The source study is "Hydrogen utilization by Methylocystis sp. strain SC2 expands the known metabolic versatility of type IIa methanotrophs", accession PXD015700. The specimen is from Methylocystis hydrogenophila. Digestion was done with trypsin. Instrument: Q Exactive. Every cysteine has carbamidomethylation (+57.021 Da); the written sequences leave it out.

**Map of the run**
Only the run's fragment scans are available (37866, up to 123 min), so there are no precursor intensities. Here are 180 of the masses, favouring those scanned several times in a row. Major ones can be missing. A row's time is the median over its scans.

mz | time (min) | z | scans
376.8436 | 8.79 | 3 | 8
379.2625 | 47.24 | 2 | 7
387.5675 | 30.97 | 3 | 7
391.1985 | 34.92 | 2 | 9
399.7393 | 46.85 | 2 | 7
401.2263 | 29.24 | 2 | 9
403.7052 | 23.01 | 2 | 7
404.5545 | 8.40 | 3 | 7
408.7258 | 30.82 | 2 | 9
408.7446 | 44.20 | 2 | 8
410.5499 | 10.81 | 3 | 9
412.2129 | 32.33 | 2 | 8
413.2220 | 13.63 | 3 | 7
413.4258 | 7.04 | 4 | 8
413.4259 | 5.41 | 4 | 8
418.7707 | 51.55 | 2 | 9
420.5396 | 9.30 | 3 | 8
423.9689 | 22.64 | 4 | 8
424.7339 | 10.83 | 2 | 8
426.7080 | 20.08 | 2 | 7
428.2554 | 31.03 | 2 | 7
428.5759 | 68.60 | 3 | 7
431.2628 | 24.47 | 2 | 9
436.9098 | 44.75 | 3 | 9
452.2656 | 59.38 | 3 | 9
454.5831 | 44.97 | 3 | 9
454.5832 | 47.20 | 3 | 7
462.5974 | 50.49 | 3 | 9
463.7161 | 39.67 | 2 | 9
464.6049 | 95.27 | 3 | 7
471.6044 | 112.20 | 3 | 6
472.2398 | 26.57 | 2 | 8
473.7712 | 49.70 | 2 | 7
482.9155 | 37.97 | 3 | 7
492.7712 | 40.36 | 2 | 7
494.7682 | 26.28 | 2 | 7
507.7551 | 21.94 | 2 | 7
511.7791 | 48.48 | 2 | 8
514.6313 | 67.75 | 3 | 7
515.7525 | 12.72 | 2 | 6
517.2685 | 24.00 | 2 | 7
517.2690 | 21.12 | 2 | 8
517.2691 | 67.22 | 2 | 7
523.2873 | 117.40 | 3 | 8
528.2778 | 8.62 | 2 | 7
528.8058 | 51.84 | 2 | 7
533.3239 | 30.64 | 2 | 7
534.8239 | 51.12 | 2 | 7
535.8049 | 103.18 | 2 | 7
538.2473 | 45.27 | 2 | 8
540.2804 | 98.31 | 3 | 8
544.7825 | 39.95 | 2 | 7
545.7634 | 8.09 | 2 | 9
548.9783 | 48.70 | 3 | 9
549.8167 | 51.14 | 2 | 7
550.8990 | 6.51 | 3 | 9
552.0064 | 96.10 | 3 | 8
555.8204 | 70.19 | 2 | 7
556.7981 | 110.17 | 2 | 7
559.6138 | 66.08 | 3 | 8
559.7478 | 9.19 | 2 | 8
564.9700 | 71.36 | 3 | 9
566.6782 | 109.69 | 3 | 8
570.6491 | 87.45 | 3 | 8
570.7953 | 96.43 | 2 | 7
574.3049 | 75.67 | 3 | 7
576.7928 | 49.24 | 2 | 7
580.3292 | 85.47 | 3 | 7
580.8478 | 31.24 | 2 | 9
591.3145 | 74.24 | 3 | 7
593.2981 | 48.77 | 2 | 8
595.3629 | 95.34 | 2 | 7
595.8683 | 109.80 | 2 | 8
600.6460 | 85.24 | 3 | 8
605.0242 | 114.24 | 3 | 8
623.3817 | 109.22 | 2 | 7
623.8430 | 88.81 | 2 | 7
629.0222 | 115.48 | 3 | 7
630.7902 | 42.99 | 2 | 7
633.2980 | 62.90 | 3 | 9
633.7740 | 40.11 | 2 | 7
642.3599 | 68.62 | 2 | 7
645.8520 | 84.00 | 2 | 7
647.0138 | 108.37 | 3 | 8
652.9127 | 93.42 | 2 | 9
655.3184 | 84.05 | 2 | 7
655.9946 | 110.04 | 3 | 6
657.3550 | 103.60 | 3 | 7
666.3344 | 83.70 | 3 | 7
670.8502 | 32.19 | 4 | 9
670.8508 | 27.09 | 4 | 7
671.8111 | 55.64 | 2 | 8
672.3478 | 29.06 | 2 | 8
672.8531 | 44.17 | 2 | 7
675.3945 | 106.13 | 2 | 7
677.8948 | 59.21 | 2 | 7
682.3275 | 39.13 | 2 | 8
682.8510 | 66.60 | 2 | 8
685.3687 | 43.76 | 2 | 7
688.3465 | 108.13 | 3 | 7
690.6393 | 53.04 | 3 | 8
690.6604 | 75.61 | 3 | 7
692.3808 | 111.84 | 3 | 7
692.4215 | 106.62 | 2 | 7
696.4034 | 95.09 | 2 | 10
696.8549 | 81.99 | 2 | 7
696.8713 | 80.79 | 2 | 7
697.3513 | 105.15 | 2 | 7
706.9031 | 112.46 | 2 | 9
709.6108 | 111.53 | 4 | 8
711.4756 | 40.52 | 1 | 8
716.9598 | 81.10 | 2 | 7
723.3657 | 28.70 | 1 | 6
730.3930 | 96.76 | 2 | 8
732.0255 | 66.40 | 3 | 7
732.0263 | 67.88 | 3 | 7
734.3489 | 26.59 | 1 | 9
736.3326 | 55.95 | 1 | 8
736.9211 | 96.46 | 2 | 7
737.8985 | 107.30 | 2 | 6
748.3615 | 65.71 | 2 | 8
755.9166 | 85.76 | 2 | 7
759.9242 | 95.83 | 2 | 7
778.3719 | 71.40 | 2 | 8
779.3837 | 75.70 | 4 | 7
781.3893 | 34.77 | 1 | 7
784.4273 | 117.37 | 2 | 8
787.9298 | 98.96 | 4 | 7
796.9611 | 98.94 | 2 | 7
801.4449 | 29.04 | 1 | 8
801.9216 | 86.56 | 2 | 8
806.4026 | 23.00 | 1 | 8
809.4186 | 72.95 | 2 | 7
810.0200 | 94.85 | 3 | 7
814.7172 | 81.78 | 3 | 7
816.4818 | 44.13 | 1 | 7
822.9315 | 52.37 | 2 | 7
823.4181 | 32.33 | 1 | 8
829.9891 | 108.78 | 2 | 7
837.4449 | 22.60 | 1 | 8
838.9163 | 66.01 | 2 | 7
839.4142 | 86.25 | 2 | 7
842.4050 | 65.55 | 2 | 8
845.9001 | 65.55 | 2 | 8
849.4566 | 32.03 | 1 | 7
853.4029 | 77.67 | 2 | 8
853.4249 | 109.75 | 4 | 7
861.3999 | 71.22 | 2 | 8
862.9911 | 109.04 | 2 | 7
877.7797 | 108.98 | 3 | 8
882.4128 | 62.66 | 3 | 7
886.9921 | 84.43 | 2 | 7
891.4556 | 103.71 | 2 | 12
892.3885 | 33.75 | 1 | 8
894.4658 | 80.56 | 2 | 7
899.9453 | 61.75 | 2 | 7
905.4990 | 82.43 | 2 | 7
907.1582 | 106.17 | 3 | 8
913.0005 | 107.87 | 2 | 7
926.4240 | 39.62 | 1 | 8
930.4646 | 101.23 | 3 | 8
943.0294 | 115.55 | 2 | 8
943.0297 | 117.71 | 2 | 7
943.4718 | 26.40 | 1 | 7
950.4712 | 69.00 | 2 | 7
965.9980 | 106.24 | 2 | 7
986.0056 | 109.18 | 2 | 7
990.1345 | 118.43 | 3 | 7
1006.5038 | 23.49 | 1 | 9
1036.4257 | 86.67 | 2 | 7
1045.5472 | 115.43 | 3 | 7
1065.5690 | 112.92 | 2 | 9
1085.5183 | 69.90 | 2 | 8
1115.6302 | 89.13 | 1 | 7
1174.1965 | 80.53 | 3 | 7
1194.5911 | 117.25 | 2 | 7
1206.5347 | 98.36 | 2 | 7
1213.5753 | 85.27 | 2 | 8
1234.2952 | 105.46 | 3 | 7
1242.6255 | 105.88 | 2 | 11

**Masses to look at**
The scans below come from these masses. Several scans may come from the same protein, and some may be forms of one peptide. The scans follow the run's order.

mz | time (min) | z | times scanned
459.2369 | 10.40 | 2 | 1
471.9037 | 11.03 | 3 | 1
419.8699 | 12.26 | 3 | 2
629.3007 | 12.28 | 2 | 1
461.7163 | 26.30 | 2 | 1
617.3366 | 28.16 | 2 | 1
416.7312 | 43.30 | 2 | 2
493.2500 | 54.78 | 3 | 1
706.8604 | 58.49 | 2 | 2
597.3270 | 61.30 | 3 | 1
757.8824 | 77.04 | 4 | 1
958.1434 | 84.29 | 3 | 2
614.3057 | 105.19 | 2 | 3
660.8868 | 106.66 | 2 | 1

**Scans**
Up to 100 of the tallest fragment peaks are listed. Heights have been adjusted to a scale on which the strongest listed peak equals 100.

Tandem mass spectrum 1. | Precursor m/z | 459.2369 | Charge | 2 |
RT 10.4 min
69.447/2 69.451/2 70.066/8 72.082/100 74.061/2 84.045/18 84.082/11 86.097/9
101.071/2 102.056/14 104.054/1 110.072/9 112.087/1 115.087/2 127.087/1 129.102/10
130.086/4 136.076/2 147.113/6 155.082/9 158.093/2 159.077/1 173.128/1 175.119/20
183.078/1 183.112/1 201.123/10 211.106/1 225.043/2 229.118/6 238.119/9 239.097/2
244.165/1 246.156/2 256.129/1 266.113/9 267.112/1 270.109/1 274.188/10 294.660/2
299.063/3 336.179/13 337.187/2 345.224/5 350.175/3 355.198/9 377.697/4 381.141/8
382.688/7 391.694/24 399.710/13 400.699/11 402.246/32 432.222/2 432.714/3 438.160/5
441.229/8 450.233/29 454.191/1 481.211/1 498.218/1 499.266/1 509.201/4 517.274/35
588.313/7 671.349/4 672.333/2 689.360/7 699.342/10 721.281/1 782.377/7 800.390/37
Peak labels: -
Putative peptide: unknown

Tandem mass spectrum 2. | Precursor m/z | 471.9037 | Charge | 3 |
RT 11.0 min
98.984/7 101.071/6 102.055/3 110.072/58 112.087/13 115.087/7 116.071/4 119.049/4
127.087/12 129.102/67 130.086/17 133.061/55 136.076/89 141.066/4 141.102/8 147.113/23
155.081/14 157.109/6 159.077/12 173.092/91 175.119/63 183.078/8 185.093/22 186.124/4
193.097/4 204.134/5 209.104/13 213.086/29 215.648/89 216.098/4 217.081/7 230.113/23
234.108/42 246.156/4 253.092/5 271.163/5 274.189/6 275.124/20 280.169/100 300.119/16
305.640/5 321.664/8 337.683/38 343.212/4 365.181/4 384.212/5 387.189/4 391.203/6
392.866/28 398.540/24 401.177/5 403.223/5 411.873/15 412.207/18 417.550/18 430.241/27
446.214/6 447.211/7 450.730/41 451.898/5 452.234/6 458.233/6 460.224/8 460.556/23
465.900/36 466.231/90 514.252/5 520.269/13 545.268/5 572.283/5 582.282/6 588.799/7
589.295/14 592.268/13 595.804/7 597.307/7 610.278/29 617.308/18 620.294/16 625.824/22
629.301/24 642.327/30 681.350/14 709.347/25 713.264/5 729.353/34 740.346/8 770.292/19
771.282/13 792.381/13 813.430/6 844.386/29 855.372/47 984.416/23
Peak labels: -
Putative peptide: no reliable match

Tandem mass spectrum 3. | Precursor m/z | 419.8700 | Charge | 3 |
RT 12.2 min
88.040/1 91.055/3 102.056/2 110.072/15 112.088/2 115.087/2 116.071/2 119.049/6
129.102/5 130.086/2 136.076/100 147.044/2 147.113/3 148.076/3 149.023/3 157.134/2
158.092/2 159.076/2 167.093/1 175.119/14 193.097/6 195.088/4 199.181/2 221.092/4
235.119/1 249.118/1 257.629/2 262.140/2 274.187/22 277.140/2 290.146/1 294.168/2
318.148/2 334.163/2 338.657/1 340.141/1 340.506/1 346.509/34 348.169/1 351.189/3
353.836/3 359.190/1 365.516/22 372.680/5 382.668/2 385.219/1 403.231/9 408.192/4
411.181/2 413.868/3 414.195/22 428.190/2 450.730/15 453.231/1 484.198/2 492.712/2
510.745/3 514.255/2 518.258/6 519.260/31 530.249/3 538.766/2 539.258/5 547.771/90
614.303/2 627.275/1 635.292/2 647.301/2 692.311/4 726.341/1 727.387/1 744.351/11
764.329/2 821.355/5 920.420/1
Peak labels: -
Putative peptide: none found

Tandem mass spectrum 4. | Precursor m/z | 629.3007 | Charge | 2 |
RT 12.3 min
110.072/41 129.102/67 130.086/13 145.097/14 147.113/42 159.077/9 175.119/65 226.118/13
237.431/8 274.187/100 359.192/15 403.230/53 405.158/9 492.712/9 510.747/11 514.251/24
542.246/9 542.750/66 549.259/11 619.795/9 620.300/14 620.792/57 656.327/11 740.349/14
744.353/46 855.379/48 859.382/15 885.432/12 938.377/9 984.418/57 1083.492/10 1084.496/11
Peak labels: -
Putative peptide: none found

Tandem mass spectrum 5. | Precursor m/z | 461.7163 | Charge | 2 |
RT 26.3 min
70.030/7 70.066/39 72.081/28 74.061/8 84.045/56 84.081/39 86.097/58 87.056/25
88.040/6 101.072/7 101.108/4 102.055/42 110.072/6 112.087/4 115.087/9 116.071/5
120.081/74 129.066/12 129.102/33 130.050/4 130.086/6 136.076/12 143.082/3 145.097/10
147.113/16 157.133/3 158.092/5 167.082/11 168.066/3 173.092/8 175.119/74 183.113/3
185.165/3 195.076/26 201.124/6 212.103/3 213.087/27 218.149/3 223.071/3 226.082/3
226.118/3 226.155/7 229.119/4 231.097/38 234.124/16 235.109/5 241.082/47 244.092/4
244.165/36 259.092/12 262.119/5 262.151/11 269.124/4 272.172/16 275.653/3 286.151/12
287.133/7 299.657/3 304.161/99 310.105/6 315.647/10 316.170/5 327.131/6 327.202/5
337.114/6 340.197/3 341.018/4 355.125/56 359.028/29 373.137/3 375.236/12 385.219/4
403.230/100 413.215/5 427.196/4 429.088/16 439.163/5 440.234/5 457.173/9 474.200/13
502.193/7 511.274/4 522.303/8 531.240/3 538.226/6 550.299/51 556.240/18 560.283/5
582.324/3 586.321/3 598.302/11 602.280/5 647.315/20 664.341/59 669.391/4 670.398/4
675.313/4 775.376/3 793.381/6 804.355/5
Peak labels: {"y3": 403.23, "y2": 304.16, "y1": 175.12, "imm(F)": 120.08, "y5": 664.34, "b3-H2O": 355.13, "imm(E-H2O)": 84.05, "y4": 550.30, "b2-H2O": 241.08, "a1": 102.06, "a2": 231.10, "imm(V)": 72.08, "imm(N)": 87.06, "y5-NH3": 647.32, "int NF-CO": 234.12, "y2-H2O": 286.15, "b2": 259.09, "b4-H2O": 502.19, "y2-NH3": 287.13, "int VE-CO": 201.12, "y6": 793.38, "int NF": 262.12, "y1-NH3": 158.09, "imm(R-NH3)": 112.09, "int EN": 244.09, "int VE": 229.12, "y3-H2O": 385.22, "y4 2+": 275.65, "b3": 373.14, "int EN-H2O": 226.08, "y6-H2O": 775.38}
Putative peptide: EENFVER (confidence 0.99)

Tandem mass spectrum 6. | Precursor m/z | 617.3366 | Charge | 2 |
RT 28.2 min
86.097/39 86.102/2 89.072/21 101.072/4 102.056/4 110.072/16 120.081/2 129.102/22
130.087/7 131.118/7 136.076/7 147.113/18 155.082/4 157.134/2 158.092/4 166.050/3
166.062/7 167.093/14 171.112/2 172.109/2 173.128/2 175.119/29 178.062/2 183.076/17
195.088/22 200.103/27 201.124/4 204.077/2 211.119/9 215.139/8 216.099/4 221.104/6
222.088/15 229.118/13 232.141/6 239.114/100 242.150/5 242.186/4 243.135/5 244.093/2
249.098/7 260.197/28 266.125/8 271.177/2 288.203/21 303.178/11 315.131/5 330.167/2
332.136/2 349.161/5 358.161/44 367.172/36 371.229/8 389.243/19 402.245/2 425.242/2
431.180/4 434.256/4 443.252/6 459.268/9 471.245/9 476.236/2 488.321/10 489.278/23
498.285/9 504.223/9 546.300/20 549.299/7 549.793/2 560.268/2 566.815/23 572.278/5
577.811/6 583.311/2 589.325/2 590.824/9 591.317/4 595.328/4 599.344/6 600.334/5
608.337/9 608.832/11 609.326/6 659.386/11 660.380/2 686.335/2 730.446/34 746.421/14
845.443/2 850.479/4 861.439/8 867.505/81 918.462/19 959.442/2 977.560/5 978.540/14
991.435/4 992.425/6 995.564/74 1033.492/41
Peak labels: -
Putative peptide: none found
Some peaks fit a peptide that may have been co-isolated: AQDGDSLSGVAGR (2+, m/z 616.80): y1 175.12, b2 200.10, y2 232.14, y3 303.18, b3 315.13, y4 402.25, y5 459.27, y6 546.30, y7 659.39, y8 746.42, y9 861.44, y10 918.46, y11 1033.49

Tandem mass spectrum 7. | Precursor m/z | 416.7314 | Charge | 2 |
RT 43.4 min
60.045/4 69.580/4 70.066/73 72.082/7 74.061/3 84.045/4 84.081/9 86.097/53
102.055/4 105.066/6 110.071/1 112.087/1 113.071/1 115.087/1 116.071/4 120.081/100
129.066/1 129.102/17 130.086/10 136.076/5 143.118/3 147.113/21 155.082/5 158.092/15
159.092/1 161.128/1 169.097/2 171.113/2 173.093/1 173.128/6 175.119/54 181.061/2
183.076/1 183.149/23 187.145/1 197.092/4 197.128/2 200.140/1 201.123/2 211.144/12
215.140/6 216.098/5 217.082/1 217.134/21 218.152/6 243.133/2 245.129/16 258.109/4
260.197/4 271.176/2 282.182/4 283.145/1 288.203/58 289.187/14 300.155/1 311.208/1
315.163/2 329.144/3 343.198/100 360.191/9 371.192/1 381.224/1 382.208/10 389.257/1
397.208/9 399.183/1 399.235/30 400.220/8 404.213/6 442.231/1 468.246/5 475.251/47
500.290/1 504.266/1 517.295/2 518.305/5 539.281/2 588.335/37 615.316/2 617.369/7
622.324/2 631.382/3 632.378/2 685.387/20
Peak labels: {"imm(F)": 120.08, "y7 2+": 343.20, "imm(P)": 70.07, "imm(L/I)": 86.10, "y5": 475.25, "y6": 588.34, "int PL-CO": 183.15, "y1": 147.11, "a2": 217.13, "y7": 685.39, "y1-H2O": 129.10, "b2": 245.13, "y3": 289.19, "int PL": 211.14, "y1-NH3": 130.09, "imm(K-NH3)": 84.08, "int PLAD": 397.21, "y2": 218.15, "y4": 404.21, "int PLADA": 468.25, "int PLA": 282.18, "int ADA": 258.11, "int ADAA": 329.14, "int PLADAA": 539.28, "b6": 615.32, "y3-H2O": 271.18, "y2-NH3": 201.12, "int LADA": 371.19, "int LAD": 300.16, "y2-H2O": 200.14}
Putative peptide: FPLADAAK (confidence 0.99)

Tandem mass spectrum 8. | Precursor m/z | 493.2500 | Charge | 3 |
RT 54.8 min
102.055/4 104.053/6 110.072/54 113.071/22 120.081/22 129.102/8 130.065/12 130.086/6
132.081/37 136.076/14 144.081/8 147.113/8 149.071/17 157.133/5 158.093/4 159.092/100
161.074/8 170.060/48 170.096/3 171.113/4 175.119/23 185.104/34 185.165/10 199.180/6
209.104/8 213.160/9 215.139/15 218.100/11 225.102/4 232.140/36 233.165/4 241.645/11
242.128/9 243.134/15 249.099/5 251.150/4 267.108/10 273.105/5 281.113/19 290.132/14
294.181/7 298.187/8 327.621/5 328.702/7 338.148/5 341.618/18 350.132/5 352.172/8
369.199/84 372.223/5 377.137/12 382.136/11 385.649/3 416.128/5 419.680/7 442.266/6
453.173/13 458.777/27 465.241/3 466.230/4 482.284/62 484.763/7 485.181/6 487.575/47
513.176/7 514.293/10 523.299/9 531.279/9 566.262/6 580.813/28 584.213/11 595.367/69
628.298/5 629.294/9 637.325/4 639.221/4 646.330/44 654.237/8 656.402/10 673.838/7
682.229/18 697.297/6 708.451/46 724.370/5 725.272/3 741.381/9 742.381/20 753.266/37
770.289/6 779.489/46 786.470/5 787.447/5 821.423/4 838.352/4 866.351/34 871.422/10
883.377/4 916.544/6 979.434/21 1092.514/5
Peak labels: -
Putative peptide: no reliable match

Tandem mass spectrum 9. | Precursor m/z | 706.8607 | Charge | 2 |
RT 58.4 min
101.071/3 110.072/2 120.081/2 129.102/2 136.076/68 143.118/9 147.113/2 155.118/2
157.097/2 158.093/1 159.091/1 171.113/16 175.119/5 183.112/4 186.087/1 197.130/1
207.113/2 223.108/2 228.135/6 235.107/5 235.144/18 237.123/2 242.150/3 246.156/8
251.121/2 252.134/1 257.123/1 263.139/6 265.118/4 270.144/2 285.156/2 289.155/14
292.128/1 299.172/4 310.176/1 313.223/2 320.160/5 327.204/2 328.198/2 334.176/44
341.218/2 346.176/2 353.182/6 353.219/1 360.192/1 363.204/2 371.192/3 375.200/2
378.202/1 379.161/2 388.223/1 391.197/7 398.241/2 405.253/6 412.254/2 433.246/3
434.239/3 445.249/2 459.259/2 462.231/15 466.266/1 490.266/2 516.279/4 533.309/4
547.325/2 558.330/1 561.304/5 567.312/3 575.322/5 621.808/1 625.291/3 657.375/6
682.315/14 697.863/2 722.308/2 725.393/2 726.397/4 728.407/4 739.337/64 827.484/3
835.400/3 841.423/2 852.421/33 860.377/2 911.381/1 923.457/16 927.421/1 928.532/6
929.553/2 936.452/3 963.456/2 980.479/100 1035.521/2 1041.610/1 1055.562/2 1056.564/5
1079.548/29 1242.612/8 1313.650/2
Peak labels: {"y10": 980.48, "imm(Y)": 136.08, "y7": 739.34, "b3": 334.18, "y8": 852.42, "y11": 1079.55, "int YV-CO": 235.14, "b2": 171.11, "y9": 923.46, "y4": 462.23, "y6": 682.32, "a2": 143.12, "y2": 246.16, "y12": 1242.61, "int AYVG": 391.20, "int YV": 263.14, "int VGA": 228.14, "y1": 175.12, "int YVG": 320.16, "b6": 561.30, "int AY": 235.11, "int GALG": 299.17, "a6": 533.31, "y8-NH3": 835.40, "y5": 625.29, "b4": 433.25, "int GAL": 242.15, "b5": 490.27, "y13": 1313.65, "int VGAL": 341.22, "y7-NH3": 722.31, "y10-NH3": 963.46, "int VG-CO": 129.10, "precursor-H2O 2+": 697.86, "int AY-CO": 207.11, "int VG": 157.10, "y3": 375.20, "y1-NH3": 158.09, "y12 2+": 621.81}
Putative peptide: VAYVGALGGYSEAR (confidence 0.99)

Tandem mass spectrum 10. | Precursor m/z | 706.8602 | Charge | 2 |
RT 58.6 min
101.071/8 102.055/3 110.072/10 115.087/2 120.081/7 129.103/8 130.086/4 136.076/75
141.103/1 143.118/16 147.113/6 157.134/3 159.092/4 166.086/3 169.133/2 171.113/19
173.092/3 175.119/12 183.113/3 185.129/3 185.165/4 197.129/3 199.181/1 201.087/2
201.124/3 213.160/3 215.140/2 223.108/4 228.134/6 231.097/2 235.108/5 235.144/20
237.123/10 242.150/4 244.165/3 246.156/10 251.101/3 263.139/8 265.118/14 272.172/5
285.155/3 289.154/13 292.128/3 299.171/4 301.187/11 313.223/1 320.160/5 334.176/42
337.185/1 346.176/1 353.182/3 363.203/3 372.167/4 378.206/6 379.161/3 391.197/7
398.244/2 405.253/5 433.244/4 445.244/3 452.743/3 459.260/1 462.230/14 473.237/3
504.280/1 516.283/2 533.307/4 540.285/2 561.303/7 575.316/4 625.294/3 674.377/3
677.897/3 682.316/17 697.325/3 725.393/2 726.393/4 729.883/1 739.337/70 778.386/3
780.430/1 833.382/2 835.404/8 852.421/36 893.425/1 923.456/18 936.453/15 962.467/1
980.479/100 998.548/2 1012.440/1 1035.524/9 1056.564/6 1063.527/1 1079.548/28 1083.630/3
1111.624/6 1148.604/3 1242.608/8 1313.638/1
The same precursor as scan 9 and at about the same time. Shared peaks include scan 9's y6, y7, y8, y9, y10, y11, y12 and y13.
Peak labels: {"y10": 980.48, "imm(Y)": 136.08, "y7": 739.34, "b3": 334.18, "y8": 852.42, "y11": 1079.55, "int YV-CO": 235.14, "b2": 171.11, "y9": 923.46, "y6": 682.32, "a2": 143.12, "y4": 462.23, "y1": 175.12, "y2": 246.16, "y12": 1242.61, "int YV": 263.14, "int AYVG": 391.20, "b6": 561.30, "int VGA": 228.13, "a4": 405.25, "int AY": 235.11, "int YVG": 320.16, "int GAL": 242.15, "int YS-CO": 223.11, "a6": 533.31, "b4": 433.24, "int GALG": 299.17, "int EA-CO": 173.09, "y5": 625.29, "int YS": 251.10, "int AL-CO": 157.13, "int AL": 185.13, "imm(E)": 102.06, "int EA": 201.09, "y10-H2O": 962.47, "y13": 1313.64}
Putative peptide: VAYVGALGGYSEAR (confidence 0.99)

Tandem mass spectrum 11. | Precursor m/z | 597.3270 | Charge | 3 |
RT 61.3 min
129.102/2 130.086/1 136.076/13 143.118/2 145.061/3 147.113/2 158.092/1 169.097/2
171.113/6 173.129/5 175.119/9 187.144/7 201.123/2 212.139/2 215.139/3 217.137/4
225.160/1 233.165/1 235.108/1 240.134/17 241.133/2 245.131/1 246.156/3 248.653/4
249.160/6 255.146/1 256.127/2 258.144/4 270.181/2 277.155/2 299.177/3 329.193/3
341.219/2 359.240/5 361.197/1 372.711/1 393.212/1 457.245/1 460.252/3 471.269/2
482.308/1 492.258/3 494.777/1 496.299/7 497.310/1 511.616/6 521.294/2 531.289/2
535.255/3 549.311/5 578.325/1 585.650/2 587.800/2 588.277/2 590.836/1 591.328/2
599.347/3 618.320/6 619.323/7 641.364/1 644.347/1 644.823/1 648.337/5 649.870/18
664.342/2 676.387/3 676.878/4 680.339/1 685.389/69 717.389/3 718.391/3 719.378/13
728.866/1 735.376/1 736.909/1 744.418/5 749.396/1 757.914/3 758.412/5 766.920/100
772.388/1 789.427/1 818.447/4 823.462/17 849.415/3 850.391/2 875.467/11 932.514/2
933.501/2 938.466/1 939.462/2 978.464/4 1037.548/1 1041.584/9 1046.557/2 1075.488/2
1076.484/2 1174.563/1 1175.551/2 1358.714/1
Peak labels: {"y13 2+": 766.92, "y12 2+": 685.39, "y11 2+": 649.87, "b3-H2O": 240.13, "y14 2+": 823.46, "imm(Y)": 136.08, "y1": 175.12, "y9": 1041.58, "y4": 496.30, "int LY-CO": 249.16, "y13 3+": 511.62, "y14 3+": 549.31, "int SL-CO": 173.13, "y13-NH3 2+": 758.41, "y3": 359.24, "y6": 744.42, "y12-NH3 2+": 676.88, "b3": 258.14, "y4 2+": 248.65, "y10 2+": 599.35, "y13-H2O 2+": 757.91, "b2": 145.06, "y5 2+": 299.18, "y12-H2O 2+": 676.39, "y2": 246.16, "int YATR": 492.26, "int ATR": 329.19, "b10": 1046.56, "precursor-H2O 3+": 591.33, "int SL": 201.12, "y9 2+": 521.29, "int LY": 277.16, "y6 2+": 372.71, "y10-NH3 2+": 590.84, "y15 3+": 578.33, "y1-NH3": 158.09, "int YA": 235.11, "b7": 749.40}
Putative peptide: GSLYATRPSLFTHIAR (confidence 0.99)

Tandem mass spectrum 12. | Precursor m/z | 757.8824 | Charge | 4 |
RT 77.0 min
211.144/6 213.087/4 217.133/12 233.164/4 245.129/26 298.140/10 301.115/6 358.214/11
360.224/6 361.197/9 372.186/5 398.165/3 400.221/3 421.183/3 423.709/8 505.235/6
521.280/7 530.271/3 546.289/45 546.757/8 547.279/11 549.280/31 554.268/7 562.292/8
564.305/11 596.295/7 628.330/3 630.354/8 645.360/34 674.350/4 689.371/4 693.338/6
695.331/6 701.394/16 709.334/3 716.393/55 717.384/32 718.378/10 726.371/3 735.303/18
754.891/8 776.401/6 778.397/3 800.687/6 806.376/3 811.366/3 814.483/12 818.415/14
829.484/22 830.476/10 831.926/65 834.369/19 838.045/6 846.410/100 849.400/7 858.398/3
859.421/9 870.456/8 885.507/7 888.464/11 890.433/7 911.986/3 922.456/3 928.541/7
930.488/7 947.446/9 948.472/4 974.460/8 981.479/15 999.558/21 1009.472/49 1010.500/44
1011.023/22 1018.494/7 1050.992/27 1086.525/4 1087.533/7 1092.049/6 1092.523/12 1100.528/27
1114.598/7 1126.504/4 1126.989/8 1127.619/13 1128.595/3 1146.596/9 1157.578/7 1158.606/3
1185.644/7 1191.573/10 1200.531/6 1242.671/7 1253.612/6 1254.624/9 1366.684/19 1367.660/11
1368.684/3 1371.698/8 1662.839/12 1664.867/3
Peak labels: -
Putative peptide: not identified

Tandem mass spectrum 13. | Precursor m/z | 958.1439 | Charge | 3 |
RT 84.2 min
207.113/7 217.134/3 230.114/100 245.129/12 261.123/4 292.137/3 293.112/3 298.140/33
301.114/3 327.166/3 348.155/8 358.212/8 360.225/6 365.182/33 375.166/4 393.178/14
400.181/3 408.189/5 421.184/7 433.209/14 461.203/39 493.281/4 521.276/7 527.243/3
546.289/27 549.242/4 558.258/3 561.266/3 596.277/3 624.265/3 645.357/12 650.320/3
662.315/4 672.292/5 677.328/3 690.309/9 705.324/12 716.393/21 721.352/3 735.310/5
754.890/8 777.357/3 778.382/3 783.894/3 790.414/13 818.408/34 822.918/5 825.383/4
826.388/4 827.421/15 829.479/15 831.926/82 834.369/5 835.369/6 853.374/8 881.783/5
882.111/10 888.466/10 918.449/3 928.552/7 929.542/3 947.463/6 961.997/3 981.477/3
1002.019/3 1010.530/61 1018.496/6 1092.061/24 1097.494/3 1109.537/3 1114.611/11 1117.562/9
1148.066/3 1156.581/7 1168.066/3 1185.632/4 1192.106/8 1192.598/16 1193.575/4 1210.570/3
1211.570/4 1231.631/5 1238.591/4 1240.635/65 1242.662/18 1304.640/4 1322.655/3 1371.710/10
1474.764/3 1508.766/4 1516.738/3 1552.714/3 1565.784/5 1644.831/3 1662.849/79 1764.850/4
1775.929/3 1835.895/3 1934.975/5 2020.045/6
Peak labels: -
Putative peptide: no reliable match

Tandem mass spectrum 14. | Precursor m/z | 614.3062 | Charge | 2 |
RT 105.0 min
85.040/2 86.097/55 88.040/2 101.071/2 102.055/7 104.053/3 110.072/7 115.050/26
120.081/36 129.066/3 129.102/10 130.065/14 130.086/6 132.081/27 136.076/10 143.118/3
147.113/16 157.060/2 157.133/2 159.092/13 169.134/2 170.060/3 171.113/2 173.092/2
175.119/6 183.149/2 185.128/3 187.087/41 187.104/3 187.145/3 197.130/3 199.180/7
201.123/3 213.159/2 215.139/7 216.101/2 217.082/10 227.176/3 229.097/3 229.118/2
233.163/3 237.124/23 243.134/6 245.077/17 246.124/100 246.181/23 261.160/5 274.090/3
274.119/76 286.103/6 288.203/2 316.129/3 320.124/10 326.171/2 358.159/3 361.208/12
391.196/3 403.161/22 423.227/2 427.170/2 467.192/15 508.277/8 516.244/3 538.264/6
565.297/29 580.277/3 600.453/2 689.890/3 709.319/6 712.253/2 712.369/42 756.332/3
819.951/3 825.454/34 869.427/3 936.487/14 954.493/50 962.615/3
Peak labels: {"a2": 246.12, "b2": 274.12, "imm(L/I)": 86.10, "y8": 954.49, "y6": 712.37, "imm(F)": 120.08, "y7": 825.45, "y5": 565.30, "y2": 246.18, "b3": 403.16, "y1": 147.11, "int FGFD": 467.19, "y8-H2O": 936.49, "imm(W)": 159.09, "y3": 361.21, "y1-H2O": 129.10, "int GFD": 320.12, "y4": 508.28, "int EL-CO": 215.14, "imm(E)": 102.06, "y1-NH3": 130.09, "int EL": 243.13, "int LF": 261.16, "b4": 516.24, "int WE": 316.13, "int LF-CO": 233.16, "imm(D)": 88.04}
Putative peptide: SWELFGFDVK (confidence 0.99)

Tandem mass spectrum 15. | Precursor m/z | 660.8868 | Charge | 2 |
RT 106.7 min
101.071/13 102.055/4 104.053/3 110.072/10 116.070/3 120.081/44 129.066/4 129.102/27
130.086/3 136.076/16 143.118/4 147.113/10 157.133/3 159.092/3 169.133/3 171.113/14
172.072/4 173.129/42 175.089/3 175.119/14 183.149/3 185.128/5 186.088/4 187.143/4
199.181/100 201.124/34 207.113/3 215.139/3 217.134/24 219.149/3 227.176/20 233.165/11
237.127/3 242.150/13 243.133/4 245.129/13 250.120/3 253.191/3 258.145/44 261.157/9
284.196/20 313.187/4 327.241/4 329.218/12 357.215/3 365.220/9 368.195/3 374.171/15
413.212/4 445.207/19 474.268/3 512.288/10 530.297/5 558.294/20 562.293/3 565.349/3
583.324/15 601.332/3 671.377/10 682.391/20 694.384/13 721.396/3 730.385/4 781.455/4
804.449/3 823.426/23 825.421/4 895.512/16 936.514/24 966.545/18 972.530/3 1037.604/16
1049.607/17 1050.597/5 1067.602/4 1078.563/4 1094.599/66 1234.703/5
Peak labels: {"a2": 199.18, "y11": 1094.60, "imm(F)": 120.08, "y2-NH3": 201.12, "y1-H2O": 129.10, "b3": 284.20, "b2": 227.18, "y6": 682.39, "y9": 966.55, "y8": 895.51, "y5": 583.32, "int IG": 171.11, "int IGA": 242.15, "int GA-CO": 101.07, "y1": 147.11, "y4": 512.29, "y3": 365.22, "y7": 781.46, "int GA": 129.07, "int NVV": 313.19, "int IG-CO": 143.12, "int AN": 186.09, "y1-NH3": 130.09}
Putative peptide: LIGAANVVAFFAK (confidence 0.99)

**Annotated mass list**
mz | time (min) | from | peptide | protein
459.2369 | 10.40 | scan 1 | unknown | -
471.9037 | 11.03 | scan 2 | unknown | -
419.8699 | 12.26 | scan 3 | unknown | -
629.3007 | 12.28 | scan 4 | unknown | -
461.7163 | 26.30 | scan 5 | EENFVER | Quinone oxidoreductase (A0ABX6EKC2)
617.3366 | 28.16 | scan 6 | unknown | -
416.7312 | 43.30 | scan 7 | FPLADAAK | Quinone oxidoreductase (A0ABX6EKC2)
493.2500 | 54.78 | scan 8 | unknown | -
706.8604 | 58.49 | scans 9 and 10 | VAYVGALGGYSEAR | Quinone oxidoreductase (A0ABX6EKC2)
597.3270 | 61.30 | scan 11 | GSLYATRPSLFTHIAR | Quinone oxidoreductase (A0ABX6EKC2)
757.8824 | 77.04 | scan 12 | unknown | -
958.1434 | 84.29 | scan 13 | unknown | -
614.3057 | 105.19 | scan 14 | SWELFGFDVK | Pseudouridine synthase (A0A9W6GT18)
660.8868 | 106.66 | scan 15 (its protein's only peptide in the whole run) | LIGAANVVAFFAK | Precorrin-2 C(20)-methyltransferase (A0ABX6EF20) (rests on one peptide)

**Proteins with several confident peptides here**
- Scans 5, 7, 9, 10 and 11: 4 peptides of Quinone oxidoreductase (F7D13_15005, A0ABX6EKC2, Methylocystis rosea). These scans cover residues 84-97, 192-198, 255-270 and 298-305 of its 323 residues.